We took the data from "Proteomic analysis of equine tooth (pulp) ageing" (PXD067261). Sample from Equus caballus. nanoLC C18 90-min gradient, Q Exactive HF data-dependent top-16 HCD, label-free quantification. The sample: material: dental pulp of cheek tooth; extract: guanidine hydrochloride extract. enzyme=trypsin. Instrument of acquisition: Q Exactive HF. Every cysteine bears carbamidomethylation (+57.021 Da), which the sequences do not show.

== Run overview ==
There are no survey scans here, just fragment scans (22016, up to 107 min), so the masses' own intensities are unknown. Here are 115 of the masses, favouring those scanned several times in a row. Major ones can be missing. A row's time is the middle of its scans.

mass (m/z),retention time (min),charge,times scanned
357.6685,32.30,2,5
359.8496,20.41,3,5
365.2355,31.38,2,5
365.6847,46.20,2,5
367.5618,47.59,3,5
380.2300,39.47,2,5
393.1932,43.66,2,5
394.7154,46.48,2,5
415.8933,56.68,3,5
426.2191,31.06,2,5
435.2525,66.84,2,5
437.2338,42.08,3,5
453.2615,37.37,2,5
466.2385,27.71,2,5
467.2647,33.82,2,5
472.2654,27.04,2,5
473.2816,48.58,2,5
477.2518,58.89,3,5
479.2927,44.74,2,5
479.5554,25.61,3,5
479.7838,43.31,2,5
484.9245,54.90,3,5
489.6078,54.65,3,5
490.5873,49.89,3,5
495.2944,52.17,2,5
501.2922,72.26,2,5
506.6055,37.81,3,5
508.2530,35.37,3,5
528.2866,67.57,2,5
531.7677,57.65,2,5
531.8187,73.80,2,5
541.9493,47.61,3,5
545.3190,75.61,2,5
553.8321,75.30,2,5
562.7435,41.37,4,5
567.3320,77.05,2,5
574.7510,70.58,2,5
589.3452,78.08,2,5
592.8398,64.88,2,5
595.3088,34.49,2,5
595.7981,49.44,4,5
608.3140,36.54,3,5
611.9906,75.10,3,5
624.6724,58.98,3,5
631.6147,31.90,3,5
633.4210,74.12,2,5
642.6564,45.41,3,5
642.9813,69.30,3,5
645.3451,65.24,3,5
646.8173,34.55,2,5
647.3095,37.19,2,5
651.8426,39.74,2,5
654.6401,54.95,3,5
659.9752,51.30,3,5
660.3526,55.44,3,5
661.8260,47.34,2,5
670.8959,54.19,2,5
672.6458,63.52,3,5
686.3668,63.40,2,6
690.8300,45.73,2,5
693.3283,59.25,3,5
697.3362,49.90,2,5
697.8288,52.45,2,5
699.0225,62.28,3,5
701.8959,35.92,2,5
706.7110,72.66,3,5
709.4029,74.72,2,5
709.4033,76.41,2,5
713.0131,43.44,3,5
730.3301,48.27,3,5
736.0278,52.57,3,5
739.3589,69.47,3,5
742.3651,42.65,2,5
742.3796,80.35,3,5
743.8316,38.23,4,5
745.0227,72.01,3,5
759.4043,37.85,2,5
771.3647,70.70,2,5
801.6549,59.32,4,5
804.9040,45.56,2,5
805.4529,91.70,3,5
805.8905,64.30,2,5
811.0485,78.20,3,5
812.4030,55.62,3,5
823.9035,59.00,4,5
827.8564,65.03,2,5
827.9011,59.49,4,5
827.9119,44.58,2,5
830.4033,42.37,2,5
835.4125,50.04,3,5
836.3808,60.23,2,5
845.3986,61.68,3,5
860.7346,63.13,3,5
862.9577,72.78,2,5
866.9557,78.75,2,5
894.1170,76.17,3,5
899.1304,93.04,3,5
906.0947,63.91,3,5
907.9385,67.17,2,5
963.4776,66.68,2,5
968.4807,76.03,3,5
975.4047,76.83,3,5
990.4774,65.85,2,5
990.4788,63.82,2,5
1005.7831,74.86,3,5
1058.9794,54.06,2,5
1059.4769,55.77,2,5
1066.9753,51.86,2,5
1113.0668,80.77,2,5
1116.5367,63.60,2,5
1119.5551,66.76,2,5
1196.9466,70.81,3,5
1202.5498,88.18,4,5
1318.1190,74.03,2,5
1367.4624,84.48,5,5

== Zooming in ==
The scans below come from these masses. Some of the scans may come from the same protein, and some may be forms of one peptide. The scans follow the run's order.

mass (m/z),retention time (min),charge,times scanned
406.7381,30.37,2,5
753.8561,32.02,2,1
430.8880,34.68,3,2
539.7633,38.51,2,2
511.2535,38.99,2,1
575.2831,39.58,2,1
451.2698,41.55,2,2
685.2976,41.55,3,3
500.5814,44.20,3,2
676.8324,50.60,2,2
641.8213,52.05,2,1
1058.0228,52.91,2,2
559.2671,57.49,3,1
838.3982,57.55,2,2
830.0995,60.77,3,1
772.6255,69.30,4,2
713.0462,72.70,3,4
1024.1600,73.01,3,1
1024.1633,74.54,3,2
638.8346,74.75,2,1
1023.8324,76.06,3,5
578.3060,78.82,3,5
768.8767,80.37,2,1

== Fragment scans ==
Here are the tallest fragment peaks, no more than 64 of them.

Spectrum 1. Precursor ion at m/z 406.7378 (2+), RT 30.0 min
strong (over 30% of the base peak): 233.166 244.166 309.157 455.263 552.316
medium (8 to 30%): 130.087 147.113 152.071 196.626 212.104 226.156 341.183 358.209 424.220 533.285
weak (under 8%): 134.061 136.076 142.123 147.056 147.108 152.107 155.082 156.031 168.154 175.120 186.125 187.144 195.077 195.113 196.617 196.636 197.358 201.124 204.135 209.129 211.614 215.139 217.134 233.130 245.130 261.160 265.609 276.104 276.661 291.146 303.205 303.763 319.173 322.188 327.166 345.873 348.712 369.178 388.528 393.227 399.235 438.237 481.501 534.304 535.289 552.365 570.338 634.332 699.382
Best candidate: IFPPNPK (prob. 99%)
Protein: Immunoglobulin heavy constant mu (IGHM, A0A3Q2I9S7)
Peak identities:
- y5, 552.32
- y2, 244.17
- a2, 233.17
- int. PPN, 309.16
- b4, 455.26
- y1, 147.11
- int. PN, 212.10
- y1-NH3, 130.09
- y2-H2O, 226.16
- y3-NH3, 341.18
- int. PP, 195.11
- y5++, 276.66
- y6, 699.38
- y4-NH3, 438.24
- b2, 261.16
- int. FP, 245.13
- int. FP-CO, 217.13
- y5-NH3, 535.29

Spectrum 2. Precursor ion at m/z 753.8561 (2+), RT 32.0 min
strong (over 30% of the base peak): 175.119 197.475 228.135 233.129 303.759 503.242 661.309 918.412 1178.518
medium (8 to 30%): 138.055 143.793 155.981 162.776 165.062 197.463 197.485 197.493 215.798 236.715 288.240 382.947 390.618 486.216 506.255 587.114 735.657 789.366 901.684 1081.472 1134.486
Best candidate: INTPYEQGTPCAR (prob. 99%)
Protein: Cysteine-rich secretory protein 3 (CRISP3, O19010)
Peak identities:
- y10, 1178.52
- y8, 918.41
- y4, 503.24
- y6, 661.31
- b2, 228.14
- y1, 175.12
- y7, 789.37
- y4-NH3, 486.22
- y9, 1081.47

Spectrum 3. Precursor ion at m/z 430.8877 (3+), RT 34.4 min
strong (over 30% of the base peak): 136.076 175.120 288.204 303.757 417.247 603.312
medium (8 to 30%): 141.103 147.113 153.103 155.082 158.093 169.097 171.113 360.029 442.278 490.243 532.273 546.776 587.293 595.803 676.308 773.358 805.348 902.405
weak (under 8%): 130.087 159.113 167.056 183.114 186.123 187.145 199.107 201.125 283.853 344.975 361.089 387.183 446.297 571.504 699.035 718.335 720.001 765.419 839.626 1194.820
Best candidate: TPARFDADELR (prob. 99%)
Protein: Annexin A1 (ANXA1, Q8HZM6)
Peak identities:
- y2, 288.20
- y1, 175.12
- y5, 603.31
- y3, 417.25
- a2, 171.11
- y9++, 546.78
- int. PARFD, 587.29
- y1-NH3, 158.09
- int. ARFD, 490.24
- int. PA-CO, 141.10
- y4, 532.27
- int. PA, 169.10
- y6, 718.34
- b2, 199.11

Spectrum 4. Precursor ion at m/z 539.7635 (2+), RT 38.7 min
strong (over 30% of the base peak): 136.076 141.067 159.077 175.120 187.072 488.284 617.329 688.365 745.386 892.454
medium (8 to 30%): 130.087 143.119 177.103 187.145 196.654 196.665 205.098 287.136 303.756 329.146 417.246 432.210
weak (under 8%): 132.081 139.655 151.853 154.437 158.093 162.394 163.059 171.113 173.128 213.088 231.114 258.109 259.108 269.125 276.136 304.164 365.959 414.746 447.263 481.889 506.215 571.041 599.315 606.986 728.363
Best candidate: GEFGAEALER (prob. 99%)
Protein: a variant or close relative of Hemoglobin subunit alpha (HBA, P01958)
Peak identities:
- y7, 745.39
- y1, 175.12
- y4, 488.28
- a2, 159.08
- y6, 688.37
- b2, 187.07
- y5, 617.33
- y8, 892.45
- int. FG, 205.10
- y3, 417.25
- y2-NH3, 287.14
- int. FG-CO, 177.10
- int. GAEA, 329.15
- y1-NH3, 158.09
- y5-H2O, 599.32
- y2, 304.16
- int. GAE, 258.11
- int. FGA, 276.14
- y7-NH3, 728.36

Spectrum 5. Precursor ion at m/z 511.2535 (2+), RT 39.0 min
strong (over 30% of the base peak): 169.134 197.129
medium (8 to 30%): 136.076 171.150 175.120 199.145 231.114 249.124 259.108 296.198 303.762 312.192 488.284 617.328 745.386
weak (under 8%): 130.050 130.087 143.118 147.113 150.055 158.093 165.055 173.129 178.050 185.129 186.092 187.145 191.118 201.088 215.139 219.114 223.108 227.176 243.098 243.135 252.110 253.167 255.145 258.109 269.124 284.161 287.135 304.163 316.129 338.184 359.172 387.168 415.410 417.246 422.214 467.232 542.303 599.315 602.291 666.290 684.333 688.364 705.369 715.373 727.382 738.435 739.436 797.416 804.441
Relative to scan 4, this peptide measures about 57.02 Da lighter. Recurring here: scan 4's y1, y2, y3, y4, y5, y6 and y7.
Best candidate: EFGAEALER (prob. 99%)
Protein: a variant or close relative of Hemoglobin subunit alpha (HBA, P01958)
Peak identities:
- y1, 175.12
- y7, 745.39
- y4, 488.28
- a2, 249.12
- b2-H2O, 259.11
- y5, 617.33
- y3, 417.25
- y2, 304.16
- b3-H2O, 316.13
- y5-H2O, 599.32
- y6, 688.36
- int. GAE, 258.11
- y2-NH3, 287.14
- y1-NH3, 158.09
- b4-H2O, 387.17
- y7-H2O, 727.38

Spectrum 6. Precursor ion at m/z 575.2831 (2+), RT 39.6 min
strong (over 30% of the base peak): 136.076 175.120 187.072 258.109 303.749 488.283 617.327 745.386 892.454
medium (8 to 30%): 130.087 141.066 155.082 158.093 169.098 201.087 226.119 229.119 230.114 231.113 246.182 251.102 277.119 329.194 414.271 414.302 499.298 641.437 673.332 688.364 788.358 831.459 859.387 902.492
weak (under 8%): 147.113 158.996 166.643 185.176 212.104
Relative to scan 4, this peptide measures about 71.04 Da heavier. The peaks in common include that scan's y1, y4, y5, y6, y7 and y8. Shifted by that mass: that scan's b2 to 258.11 (b3 here).
Best candidate: AGEFGAEALER (prob. 99%)
Protein: a variant or close relative of Hemoglobin subunit alpha (HBA, P01958)
Peak identities:
- y7, 745.39
- y1, 175.12
- y8, 892.45
- y4, 488.28
- b3, 258.11
- y5, 617.33
- int. GE, 187.07
- y6, 688.36
- y1-NH3, 158.09
- int. EF, 277.12
- a3, 230.11
- int. AE, 201.09

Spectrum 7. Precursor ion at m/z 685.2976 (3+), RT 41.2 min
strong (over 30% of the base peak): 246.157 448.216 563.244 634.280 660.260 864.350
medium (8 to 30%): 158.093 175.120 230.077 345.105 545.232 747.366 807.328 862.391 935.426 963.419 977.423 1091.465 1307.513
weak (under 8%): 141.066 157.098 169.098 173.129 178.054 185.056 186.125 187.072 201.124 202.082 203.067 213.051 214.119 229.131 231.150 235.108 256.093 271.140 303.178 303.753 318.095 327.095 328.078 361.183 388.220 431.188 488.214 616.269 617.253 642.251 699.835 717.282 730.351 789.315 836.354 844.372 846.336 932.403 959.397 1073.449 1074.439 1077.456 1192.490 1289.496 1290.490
Best candidate: GDRSEDFGVNDDLADSDAR (prob. 99%)
Protein: Annexin A1 (ANXA1, Q8HZM6)
Peak identities:
- y2, 246.16
- y6, 634.28
- b8, 864.35
- b6, 660.26
- y5, 563.24
- y4, 448.22
- y7, 747.37
- a9, 935.43
- int. ND, 230.08
- b9, 963.42
- y8, 862.39
- y10, 1091.47
- y1, 175.12
- y9, 977.42
- b12, 1307.51
- int. NDD, 345.11
- b7, 807.33
- b5, 545.23
- y1-NH3, 158.09
- a8, 836.35
- y2-NH3, 229.13
- b6-H2O, 642.25
- int. GV, 157.10
- b12-NH3, 1290.49
- int. ND-CO, 202.08
- int. DRSE, 488.21
- b12-H2O, 1289.50
- int. DS, 203.07
- int. DS-H2O, 185.06
- y6-H2O, 616.27
- y10-NH3, 1074.44
- b8-H2O, 846.34
- int. AD, 187.07
- int. GVN, 271.14
- b7-H2O, 789.32
- y17-H2O++, 932.40
- y3, 361.18
- int. VN-CO, 186.13
- y4-NH3, 431.19
- y6-NH3, 617.25
- int. VN, 214.12
- b11, 1192.49
- int. DSD, 318.10
- b10, 1077.46
- y10-H2O, 1073.45

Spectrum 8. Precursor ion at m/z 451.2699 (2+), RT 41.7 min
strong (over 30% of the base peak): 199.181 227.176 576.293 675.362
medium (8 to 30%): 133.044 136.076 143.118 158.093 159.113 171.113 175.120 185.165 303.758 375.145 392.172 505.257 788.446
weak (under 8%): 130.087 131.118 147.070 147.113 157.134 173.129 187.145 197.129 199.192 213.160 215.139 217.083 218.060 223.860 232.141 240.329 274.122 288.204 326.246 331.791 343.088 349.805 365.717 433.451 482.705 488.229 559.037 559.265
Best candidate: ILVALCGR (prob. 99%)
Protein: Annexin A1 (ANXA1, Q8HZM6)
Peak identities:
- y6, 675.36
- a2, 199.18
- y5, 576.29
- b2, 227.18
- y4, 505.26
- y7, 788.45
- y1, 175.12
- y3-NH3, 375.15
- y3, 392.17
- int. VA-CO, 143.12
- int. LV-CO, 185.17
- imm C(cam), 133.04
- int. VA, 171.11
- y1-NH3, 158.09
- y2, 232.14
- int. LV, 213.16
- int. CG, 218.06
- int. LC, 274.12
- b3, 326.25
- y4-NH3, 488.23
- y5-NH3, 559.27

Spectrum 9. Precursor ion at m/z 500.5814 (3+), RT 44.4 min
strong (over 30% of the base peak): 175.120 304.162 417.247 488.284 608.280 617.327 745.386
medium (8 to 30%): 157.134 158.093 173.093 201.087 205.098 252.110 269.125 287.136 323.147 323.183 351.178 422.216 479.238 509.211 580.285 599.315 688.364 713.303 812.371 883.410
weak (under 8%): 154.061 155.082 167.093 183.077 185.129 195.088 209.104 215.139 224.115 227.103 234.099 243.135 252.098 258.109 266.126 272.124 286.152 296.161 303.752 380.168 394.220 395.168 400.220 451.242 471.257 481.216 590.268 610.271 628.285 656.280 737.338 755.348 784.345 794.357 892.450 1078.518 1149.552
Against scan 6, the neutral mass is about 350.17 Da heavier. The peaks in common include that scan's y1, y4, y5, y6, y7 and y8. Shifted by that mass: that scan's b3 to 608.28 (b7 here).
Best candidate: VGGHAGEFGAEALER (prob. 99%)
Protein: a variant or close relative of Hemoglobin subunit alpha (HBA, P01958)
Peak identities:
- y4, 488.28
- y1, 175.12
- y5, 617.33
- y3, 417.25
- y7, 745.39
- b7, 608.28
- y2, 304.16
- b9, 812.37
- int. AE, 201.09
- y5-H2O, 599.32
- y6, 688.36
- int. GGH, 252.11
- y2-NH3, 287.14
- b5, 422.22
- int. AL-CO, 157.13
- b10, 883.41
- int. GGHA, 323.15
- a4, 323.18
- b4, 351.18
- y1-NH3, 158.09
- int. AE-CO, 173.09
- b6, 479.24
- a7, 580.29
- int. FG, 205.10
- y3-NH3, 400.22
- y11, 1149.55
- int. AL, 185.13
- int. LE, 243.14
- a5, 394.22
- int. LE-CO, 215.14
- int. HA, 209.10
- b7-H2O, 590.27
- int. AGE, 258.11
- y4-NH3, 471.26
- y2-H2O, 286.15
- b9-H2O, 794.36
- y10, 1078.52
- int. AE-H2O, 183.08
- int. GH-CO, 167.09
- b8, 755.35
- a6, 451.24
- int. GH, 195.09
- y8, 892.45
- int. AEA, 272.12
- int. GHA, 266.13
- int. HAGE, 395.17
- b8-H2O, 737.34

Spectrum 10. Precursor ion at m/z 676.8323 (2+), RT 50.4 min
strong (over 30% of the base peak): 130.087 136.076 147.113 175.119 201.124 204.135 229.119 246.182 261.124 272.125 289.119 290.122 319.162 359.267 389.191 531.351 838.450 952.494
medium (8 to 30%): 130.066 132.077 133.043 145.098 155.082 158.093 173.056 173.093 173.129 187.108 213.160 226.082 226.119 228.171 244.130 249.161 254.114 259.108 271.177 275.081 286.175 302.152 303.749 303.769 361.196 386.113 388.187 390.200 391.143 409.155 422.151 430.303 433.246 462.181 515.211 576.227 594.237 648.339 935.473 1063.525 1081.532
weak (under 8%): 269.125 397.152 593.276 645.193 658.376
Best candidate: GDVENCFTAIVK (prob. 99%)
Protein: Annexin A1 (ANXA1, Q8HZM6)
Peak identities:
- y1, 147.11
- y2, 246.18
- y1-NH3, 130.09
- b3, 272.13
- y5, 531.35
- y8, 952.49
- y7, 838.45
- y3, 359.27
- b2, 173.06
- y4, 430.30
- y2-H2O, 228.17
- int. TAI, 286.18
- imm C(cam), 133.04
- y9-H2O, 1063.53
- int. NCF, 422.15
- int. FTAI, 433.25
- y9, 1081.53
- a3, 244.13
- b5, 515.21
- int. CFT-H2O, 391.14
- y8-NH3, 935.47
- b3-H2O, 254.11
- int. CFT, 409.16

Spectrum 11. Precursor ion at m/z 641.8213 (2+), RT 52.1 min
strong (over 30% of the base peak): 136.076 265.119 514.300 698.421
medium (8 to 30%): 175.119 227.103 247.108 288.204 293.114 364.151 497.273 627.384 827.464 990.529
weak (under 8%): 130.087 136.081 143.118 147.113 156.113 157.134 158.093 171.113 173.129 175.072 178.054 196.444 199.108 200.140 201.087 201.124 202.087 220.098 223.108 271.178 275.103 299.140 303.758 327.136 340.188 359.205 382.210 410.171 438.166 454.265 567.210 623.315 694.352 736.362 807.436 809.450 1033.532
Best candidate: EYYEALPELR (prob. 99%)
Protein: Alpha-1,4 glucan phosphorylase (PYGL, A0A9L0TSV9)
Peak identities:
- imm Y, 136.08
- a2, 265.12
- y4, 514.30
- y6, 698.42
- y2, 288.20
- b2, 293.11
- y1, 175.12
- y7, 827.46
- y8, 990.53
- y5, 627.38
- y4-NH3, 497.27
- int. PE, 227.10
- int. YEA, 364.15
- int. LPE, 340.19
- y7-H2O, 809.45
- b2-H2O, 275.10
- y2-NH3, 271.18
- b3-H2O, 438.17
- int. YY-CO, 299.14
- b4-H2O, 567.21
- int. EA, 201.09
- y1-NH3, 158.09
- int. PE-CO, 199.11
- int. YY, 327.14

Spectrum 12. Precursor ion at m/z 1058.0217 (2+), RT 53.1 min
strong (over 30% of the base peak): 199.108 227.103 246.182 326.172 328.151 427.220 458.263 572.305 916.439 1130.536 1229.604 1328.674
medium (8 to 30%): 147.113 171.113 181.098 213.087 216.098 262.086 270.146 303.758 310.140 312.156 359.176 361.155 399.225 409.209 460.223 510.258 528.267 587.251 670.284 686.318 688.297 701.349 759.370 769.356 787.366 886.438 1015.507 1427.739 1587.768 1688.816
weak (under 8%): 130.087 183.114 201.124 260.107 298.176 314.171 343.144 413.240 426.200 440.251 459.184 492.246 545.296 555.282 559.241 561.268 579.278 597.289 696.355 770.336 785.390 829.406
Best candidate: TPEVTCVVVDVSQENPDVK (prob. 99%)
Protein: Immunoglobulin heavy constant mu (IGHM, A0A3Q2I9S7)
Peak identities:
- b3, 328.15
- y4, 458.26
- b2, 199.11
- b4, 427.22
- int. PE, 227.10
- int. PEV, 326.17
- y2, 246.18
- y11, 1229.60
- y12, 1328.67
- y8, 916.44
- y10, 1130.54
- y5, 572.31
- a2, 171.11
- a4, 399.23
- y9, 1015.51
- b3-H2O, 310.14
- int. VTC, 361.16
- b4-H2O, 409.21
- int. PD, 213.09
- b5-H2O, 510.26
- int. PDV, 312.16
- int. VTCV, 460.22
- y15, 1688.82
- b7, 787.37
- y6, 701.35
- b8, 886.44
- int. TC, 262.09
- b5, 528.27
- y14, 1587.77
- b6, 688.30
- int. CVV, 359.18
- y1, 147.11
- y13, 1427.74
- b2-H2O, 181.10
- b6-H2O, 670.28
- b7-H2O, 769.36
- int. PEVTCV, 686.32
- int. SQ, 216.10
- a7, 759.37
- int. PEVTC, 587.25
- int. VT, 201.12
- int. NPDV, 426.20
- int. VVD, 314.17
- int. CV, 260.11
- y4-H2O, 440.25
- int. VT-H2O, 183.11
- int. VTC-H2O, 343.14
- y14-H2O++, 785.39
- y5-NH3, 555.28
- int. VVVD, 413.24
- y7, 829.41
- int. SQEN, 459.18
- y1-NH3, 130.09

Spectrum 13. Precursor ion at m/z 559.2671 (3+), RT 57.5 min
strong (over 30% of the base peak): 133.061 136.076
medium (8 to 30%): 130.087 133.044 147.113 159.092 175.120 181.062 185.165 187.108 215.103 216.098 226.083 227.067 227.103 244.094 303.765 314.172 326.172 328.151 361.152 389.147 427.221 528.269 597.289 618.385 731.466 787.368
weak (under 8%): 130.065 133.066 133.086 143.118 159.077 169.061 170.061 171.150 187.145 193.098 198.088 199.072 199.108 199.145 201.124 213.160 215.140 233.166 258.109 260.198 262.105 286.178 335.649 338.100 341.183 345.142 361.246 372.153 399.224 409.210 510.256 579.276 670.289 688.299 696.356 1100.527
Against scan 12, the neutral mass is about 439.25 Da lighter. Shared peaks include scan 12's b2, b3, b4, b5, b6 and b7. Shifted by that mass: that scan's y6 to 262.11 (y2 here).
Best candidate: TPEVTCVVVDVSQEN (prob. 99%)
Protein: Immunoglobulin heavy constant mu (IGHM, A0A3Q2I9S7)
Peak identities:
- y1, 133.06
- b7, 787.37
- b4, 427.22
- y2-H2O, 244.09
- b3, 328.15
- int. PEV, 326.17
- int. VVD, 314.17
- b5, 528.27
- imm C(cam), 133.04
- b6, 688.30
- b5-H2O, 510.26
- b2, 199.11
- int. SQE, 345.14
- b4-H2O, 409.21
- b6-H2O, 670.29
- b10, 1100.53
- y2, 262.11
- y3-H2O, 372.15
- a4, 399.22

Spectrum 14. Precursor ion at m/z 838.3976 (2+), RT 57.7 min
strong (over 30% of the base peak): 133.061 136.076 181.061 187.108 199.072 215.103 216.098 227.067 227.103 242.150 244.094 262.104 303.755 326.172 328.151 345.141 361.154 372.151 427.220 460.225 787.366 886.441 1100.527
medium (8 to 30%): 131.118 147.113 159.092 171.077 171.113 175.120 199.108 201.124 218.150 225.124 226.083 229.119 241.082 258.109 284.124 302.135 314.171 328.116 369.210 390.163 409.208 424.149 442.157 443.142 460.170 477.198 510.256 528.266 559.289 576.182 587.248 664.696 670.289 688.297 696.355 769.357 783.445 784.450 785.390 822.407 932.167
Same neutral mass as scan 13, at another charge and at about the same time. Recurring here: scan 13's b3, b4, b5, b6, b7, b10, y1 and y2.
Best candidate: TPEVTCVVVDVSQEN (prob. 99%)
Protein: Immunoglobulin heavy constant mu (IGHM, A0A3Q2I9S7)
Peak identities:
- y2-H2O, 244.09
- b7, 787.37
- b8, 886.44
- b4, 427.22
- int. SQE, 345.14
- int. PEV, 326.17
- y1, 133.06
- b10, 1100.53
- int. VTC, 361.15
- int. VTCV, 460.23
- y2, 262.10
- y3-H2O, 372.15
- b3, 328.15
- y4-NH3, 460.17
- b6, 688.30
- b2, 199.11
- b7-H2O, 769.36
- b4-H2O, 409.21
- b5, 528.27
- int. VVD, 314.17
- b6-H2O, 670.29
- int. DVS-H2O, 284.12
- y3, 390.16
- b5-H2O, 510.26
- int. PEVTC, 587.25
- int. DVS, 302.14
- a2, 171.11
- y4, 477.20

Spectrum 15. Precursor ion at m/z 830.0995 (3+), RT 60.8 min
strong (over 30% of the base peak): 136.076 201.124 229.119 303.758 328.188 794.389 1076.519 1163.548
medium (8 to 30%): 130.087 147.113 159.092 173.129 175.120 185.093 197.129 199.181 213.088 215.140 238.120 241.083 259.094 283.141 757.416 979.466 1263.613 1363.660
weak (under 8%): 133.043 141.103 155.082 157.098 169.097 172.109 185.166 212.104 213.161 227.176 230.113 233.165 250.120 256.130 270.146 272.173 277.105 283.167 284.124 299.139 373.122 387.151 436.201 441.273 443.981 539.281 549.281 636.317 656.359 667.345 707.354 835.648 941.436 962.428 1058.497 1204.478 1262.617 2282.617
Best candidate: DIVLTQSPASLTVSPGQSATISCR (prob. 99%)
Protein: Ig-like domain-containing protein (F6TED1)
Peak identities:
- y10, 1076.52
- b2, 229.12
- a2, 201.12
- b3, 328.19
- y11, 1163.55
- y7, 794.39
- y9, 979.47
- int. PGQ, 283.14
- int. LT, 215.14
- int. SPA-H2O, 238.12
- y1, 175.12
- y13, 1363.66
- int. LT-H2O, 197.13
- int. SP, 185.09
- b7, 757.42
- y12 isotope, 1263.61
- int. PG, 155.08
- y6, 707.35
- int. SPA, 256.13
- int. IV, 213.16
- y5, 636.32
- int. PA, 169.10
- y12, 1262.62
- int. TQ, 230.11
- int. TQ-H2O, 212.10
- int. SP-CO, 157.10
- int. PA-CO, 141.10
- imm C(cam), 133.04
- b4, 441.27
- int. IV-CO, 185.17

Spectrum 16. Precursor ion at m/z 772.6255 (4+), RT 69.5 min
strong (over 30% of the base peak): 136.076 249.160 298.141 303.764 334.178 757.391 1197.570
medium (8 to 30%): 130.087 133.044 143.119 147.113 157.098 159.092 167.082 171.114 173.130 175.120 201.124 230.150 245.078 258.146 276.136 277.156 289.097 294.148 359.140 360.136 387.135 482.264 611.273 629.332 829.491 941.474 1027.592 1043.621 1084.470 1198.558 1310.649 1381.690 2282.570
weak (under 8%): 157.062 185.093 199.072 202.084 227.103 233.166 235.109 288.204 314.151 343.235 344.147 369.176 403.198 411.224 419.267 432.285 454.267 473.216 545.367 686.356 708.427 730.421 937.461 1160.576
Best candidate: APEALFQPSFLGMESSGIHETTFNSIM[Oxidation]K picked at isotope +2 (prob. 75%); else APEALFQPSFLGM[Oxidation]ESSGIHETTFNSIMK picked at isotope +2 (prob. 10%); else other (prob. 15%)
Too few site-determining ions to place the modification firmly.
Protein: a variant or close relative of Actin, cytoplasmic 1 (ACTB, P60708)
Peak identities (top candidate):
- b3, 298.14
- b7, 757.39
- y1-NH3, 130.09
- y1, 147.11
- y2, 294.15
- b9, 941.47
- b5, 482.26
- y2-CH4SO, 230.15
- b6, 629.33
- a5, 454.27
- y3-CH4SO, 343.24
- b4, 369.18

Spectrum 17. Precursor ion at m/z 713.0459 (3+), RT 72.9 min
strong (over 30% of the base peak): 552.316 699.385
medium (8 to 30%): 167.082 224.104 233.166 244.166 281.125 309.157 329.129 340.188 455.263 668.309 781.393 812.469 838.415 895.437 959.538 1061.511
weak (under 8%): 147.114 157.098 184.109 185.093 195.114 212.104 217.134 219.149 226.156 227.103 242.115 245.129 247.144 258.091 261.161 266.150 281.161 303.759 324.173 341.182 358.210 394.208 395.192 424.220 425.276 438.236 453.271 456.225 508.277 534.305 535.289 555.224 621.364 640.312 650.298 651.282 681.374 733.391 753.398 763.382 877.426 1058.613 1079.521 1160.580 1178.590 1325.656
Compared with scan 1, the neutral mass is about 1324.65 Da heavier. The peaks in common include scan 1's y1, y2, y5 and y6.
Best candidate: CPAPELLGGPSVFIFPPNPK (prob. 98%)
Protein: Immunoglobulin heavy constant mu (IGHM, A0A3Q2I9S7)
Peak identities:
- y5, 552.32
- y6, 699.39
- int. PPN, 309.16
- int. PS-H2O, 167.08
- b9, 895.44
- y4, 455.26
- y2, 244.17
- b7, 781.39
- b11-H2O, 1061.51
- int. FI-CO, 233.17
- y8, 959.54
- b6, 668.31
- int. GPS-H2O, 224.10
- b3, 329.13
- b8, 838.42
- y7, 812.47
- int. PEL, 340.19
- int. FP-CO, 217.13
- y3, 358.21
- int. PE, 227.10
- int. FP, 245.13
- int. FI, 261.16
- int. FPPN, 456.23
- int. PN, 212.10
- int. PS-CO, 157.10
- y5-NH3, 535.29
- y2-H2O, 226.16
- b5, 555.22
- b12, 1178.59
- b11, 1079.52
- int. PS, 185.09
- int. PAPELL, 621.36
- y3-NH3, 341.18
- int. PAP, 266.15
- int. PELL, 453.27
- b12-H2O, 1160.58
- int. PAPEL, 508.28
- a7, 753.40
- a6, 640.31
- int. PAPE, 395.19
- b7-H2O, 763.38
- b6-H2O, 650.30
- y1, 147.11
- b2, 258.09
- int. PP, 195.11
- y9, 1058.61
- y4-NH3, 438.24
- b13, 1325.66
- b9-H2O, 877.43
- int. VF, 247.14
- int. GPS, 242.12
- int. PN-CO, 184.11
- int. VF-CO, 219.15

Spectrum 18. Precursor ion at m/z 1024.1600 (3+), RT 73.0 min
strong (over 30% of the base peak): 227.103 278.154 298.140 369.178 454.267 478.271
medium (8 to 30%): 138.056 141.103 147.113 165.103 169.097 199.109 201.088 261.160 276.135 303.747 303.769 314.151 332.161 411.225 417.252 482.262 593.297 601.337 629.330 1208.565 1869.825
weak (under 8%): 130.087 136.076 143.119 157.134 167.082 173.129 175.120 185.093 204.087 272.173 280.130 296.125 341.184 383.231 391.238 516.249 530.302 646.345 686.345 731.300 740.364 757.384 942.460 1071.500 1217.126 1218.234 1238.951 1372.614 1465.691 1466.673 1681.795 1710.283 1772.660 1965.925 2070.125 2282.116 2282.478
Best candidate: APEALFQPSFLGMESSGIHETTFN[Deamidated]SIMK (prob. 99%)
Protein: a variant or close relative of Actin, cytoplasmic 1 (ACTB, P60708)
Peak identities:
- b3, 298.14
- b4, 369.18
- int. PE, 227.10
- y4, 478.27
- a5, 454.27
- y2, 278.15
- y5, 593.30
- b2, 169.10
- y1, 147.11
- int. FQ, 276.14
- b5, 482.26
- int. PEAL, 411.23
- int. EA, 201.09
- y17, 1869.83
- int. PSF, 332.16
- a2, 141.10
- y10, 1208.57
- int. PSF-H2O, 314.15
- int. PE-CO, 199.11
- int. LF, 261.16
- b6, 629.33
- a6, 601.34
- y6, 740.36
- y3, 391.24
- y8, 942.46
- int. PS, 185.09
- y9, 1071.50
- y1-NH3, 130.09
- int. PS-H2O, 167.08
- a4, 341.18
- y13, 1465.69
- b3-H2O, 280.13
- b7, 757.38

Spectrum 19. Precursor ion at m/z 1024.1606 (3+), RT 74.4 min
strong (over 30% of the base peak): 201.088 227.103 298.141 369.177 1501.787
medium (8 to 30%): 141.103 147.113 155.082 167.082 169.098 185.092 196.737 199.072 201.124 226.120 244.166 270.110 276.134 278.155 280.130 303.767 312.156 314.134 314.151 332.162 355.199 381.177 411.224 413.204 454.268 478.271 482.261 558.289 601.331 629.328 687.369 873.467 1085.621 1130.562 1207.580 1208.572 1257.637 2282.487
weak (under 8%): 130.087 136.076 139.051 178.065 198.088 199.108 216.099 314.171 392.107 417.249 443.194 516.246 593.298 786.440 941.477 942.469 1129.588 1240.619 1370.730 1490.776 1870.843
The same precursor as scan 18. Recurring here: scan 18's b5, b6, y1, y2, y4, y5, y8 and y10.
Best candidate: APEALFQPSFLGMESSGIHETTFN[Deamidated]SIMK (prob. 90%)
Protein: a variant or close relative of Actin, cytoplasmic 1 (ACTB, P60708)
Peak identities:
- b3, 298.14
- b4, 369.18
- y2, 278.16
- a5, 454.27
- y1, 147.11
- b5, 482.26
- a2, 141.10
- y4, 478.27
- b2, 169.10
- int. PSF, 332.16
- y10, 1208.57
- int. PSF-H2O, 314.15
- int. PEAL, 411.22
- b6, 629.33
- b3-H2O, 280.13
- y1-NH3, 130.09
- b9, 941.48
- int. EAL, 314.17
- y8, 942.47
- y5, 593.30

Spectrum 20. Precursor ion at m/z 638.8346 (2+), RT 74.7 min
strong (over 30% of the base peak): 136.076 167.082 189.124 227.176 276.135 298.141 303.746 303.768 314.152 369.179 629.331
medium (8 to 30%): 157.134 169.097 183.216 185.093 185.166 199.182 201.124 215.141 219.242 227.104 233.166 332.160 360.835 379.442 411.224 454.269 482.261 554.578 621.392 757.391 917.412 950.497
Compared with scan 18, this peptide measures about 1793.80 Da lighter. The peaks in common include that scan's b2, b3, b4, b5, b6 and b7.
Best candidate: APEALFQPSFLG (prob. 99%)
Protein: a variant or close relative of Actin, cytoplasmic 1 (ACTB, P60708)
Peak identities:
- b3, 298.14
- y2, 189.12
- b6, 629.33
- int. PSF-H2O, 314.15
- b4, 369.18
- b5, 482.26
- b7, 757.39
- b2, 169.10
- a5, 454.27
- int. PEAL, 411.22
- int. PSF, 332.16

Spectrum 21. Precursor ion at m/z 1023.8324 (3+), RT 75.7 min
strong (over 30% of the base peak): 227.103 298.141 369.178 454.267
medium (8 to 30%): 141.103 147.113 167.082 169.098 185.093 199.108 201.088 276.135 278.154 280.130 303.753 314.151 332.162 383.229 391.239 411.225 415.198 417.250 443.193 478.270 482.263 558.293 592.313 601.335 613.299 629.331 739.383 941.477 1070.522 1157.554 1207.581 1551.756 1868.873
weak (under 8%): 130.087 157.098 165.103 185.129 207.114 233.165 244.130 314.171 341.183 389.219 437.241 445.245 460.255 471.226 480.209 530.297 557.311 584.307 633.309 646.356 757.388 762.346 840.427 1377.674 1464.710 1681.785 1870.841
Against scan 18, the neutral mass is about 0.98 Da lighter. The peaks in common include scan 18's b4, b5, b6, b7, y1, y2, y3 and y4. Moved by the same mass: that scan's y5 to 592.31, y6 to 739.38, y9 to 1070.52, y10 to 1207.58, y13 to 1464.71.
Best candidate: APEALFQPSFLGMESSGIHETTFNSIMK (prob. 99%)
Protein: a variant or close relative of Actin, cytoplasmic 1 (ACTB, P60708)
Peak identities:
- b3, 298.14
- b4, 369.18
- int. PE, 227.10
- a5, 454.27
- y2, 278.15
- b2, 169.10
- b5, 482.26
- int. PEAL, 411.23
- y10, 1207.58
- int. PSF, 332.16
- int. EA, 201.09
- a2, 141.10
- int. PSF-H2O, 314.15
- int. FQ, 276.14
- b6, 629.33
- b9, 941.48
- y1, 147.11
- y17, 1868.87
- b3-H2O, 280.13
- y4, 478.27
- int. PE-CO, 199.11
- int. PS, 185.09
- y14, 1551.76
- y9, 1070.52
- int. PEALF, 558.29
- int. PS-H2O, 167.08
- a6, 601.34
- y5, 592.31
- y6, 739.38
- y3, 391.24
- int. PSFL, 445.25
- y1-NH3, 130.09
- y7, 840.43
- a4, 341.18
- y13, 1464.71
- b7, 757.39
- int. PS-CO, 157.10
- int. EAL, 314.17
- int. PSFLGM, 633.31
- int. AL, 185.13
- int. LFQ, 389.22
- y4-H2O, 460.26

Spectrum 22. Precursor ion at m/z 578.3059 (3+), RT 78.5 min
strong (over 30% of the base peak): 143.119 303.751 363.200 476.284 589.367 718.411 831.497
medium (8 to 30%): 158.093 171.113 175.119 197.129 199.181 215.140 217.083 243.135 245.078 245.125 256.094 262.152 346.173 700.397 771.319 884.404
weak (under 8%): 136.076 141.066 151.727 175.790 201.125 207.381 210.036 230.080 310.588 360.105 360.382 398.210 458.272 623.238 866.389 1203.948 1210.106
Best candidate: GLGTDEDTLIEILTSR (prob. 99%)
Protein: Annexin A1 (ANXA1, Q8HZM6)
Peak identities:
- y6, 718.41
- y4, 476.28
- y3, 363.20
- y5, 589.37
- a2, 143.12
- y7, 831.50
- y1, 175.12
- y2, 262.15
- int. TL, 215.14
- y6-H2O, 700.40
- int. IE, 243.14
- b2, 171.11
- int. TL-H2O, 197.13
- y3-NH3, 346.17
- b9-H2O, 884.40
- y1-NH3, 158.09
- y2-NH3, 245.13
- b8-H2O, 771.32
- int. TD, 217.08
- int. DE, 245.08
- y4-H2O, 458.27
- int. DED, 360.11

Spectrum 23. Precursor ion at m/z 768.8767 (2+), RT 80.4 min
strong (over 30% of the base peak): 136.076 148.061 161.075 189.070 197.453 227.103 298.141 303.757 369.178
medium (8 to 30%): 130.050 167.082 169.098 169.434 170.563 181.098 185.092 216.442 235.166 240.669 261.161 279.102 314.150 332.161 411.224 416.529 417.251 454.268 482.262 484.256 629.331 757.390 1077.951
Relative to scan 20, the neutral mass is about 260.08 Da heavier. Recurring here: that scan's b2, b3, b4, b5, b6 and b7.
Best candidate: APEALFQPSFLGME (prob. 99%)
Protein: a variant or close relative of Actin, cytoplasmic 1 (ACTB, P60708)
Peak identities:
- b3, 298.14
- y1, 148.06
- b4, 369.18
- int. PSF, 332.16
- b5, 482.26
- a5, 454.27
- y2, 279.10
- b7, 757.39
- int. PSF-H2O, 314.15
- b2, 169.10
- b6, 629.33
- y1-H2O, 130.05
- int. PEAL, 411.22

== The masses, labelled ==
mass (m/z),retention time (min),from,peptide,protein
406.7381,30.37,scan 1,IFPPNPK,IGHM
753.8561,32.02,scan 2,INTPYEQGTPCAR,CRISP3
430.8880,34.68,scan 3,TPARFDADELR,ANXA1
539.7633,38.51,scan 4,GEFGAEALER,a variant or close relative of HBA
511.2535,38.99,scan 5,EFGAEALER,a variant or close relative of HBA
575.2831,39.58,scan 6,AGEFGAEALER,a variant or close relative of HBA
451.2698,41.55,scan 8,ILVALCGR,ANXA1
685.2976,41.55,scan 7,GDRSEDFGVNDDLADSDAR,ANXA1
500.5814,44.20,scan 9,VGGHAGEFGAEALER,a variant or close relative of HBA
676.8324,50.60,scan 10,GDVENCFTAIVK,ANXA1
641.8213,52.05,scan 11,EYYEALPELR,PYGL
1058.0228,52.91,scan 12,TPEVTCVVVDVSQENPDVK,IGHM
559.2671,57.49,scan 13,TPEVTCVVVDVSQEN,IGHM
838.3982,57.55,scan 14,TPEVTCVVVDVSQEN,IGHM
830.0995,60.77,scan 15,DIVLTQSPASLTVSPGQSATISCR,Ig-like domain-containing protein (F6TED1)
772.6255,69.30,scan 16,APEALFQPSFLGMESSGIHETTFNSIM[Oxidation]K picked at isotope +2 (site uncertain),a variant or close relative of ACTB
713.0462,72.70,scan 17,CPAPELLGGPSVFIFPPNPK,IGHM
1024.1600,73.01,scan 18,APEALFQPSFLGMESSGIHETTFN[Deamidated]SIMK,a variant or close relative of ACTB
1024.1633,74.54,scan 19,APEALFQPSFLGMESSGIHETTFN[Deamidated]SIMK,a variant or close relative of ACTB
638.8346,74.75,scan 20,APEALFQPSFLG,a variant or close relative of ACTB
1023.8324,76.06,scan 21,APEALFQPSFLGMESSGIHETTFNSIMK,a variant or close relative of ACTB
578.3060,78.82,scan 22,GLGTDEDTLIEILTSR,ANXA1
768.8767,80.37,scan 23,APEALFQPSFLGME,a variant or close relative of ACTB

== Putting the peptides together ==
- Scans 1, 12, 13, 14 and 17: 4 peptides of Immunoglobulin heavy constant mu (IGHM, A0A3Q2I9S7). These scans cover residues 145-164 and 172-190 of its 453 residues.
- Scans 3, 7, 8, 10 and 22: 5 peptides of Annexin A1 (ANXA1, Q8HZM6). These scans cover residues 114-124, 129-144, 186-204, 258-269 and 338-345 of its 346 residues.
- Scans 4, 5, 6 and 9: 4 peptides of Hemoglobin subunit alpha (HBA, P01958) or of its close relatives.
- Scans 16, 18, 19, 20, 21 and 23: 3 peptides of Actin, cytoplasmic 1 (ACTB, P60708) or of its close relatives.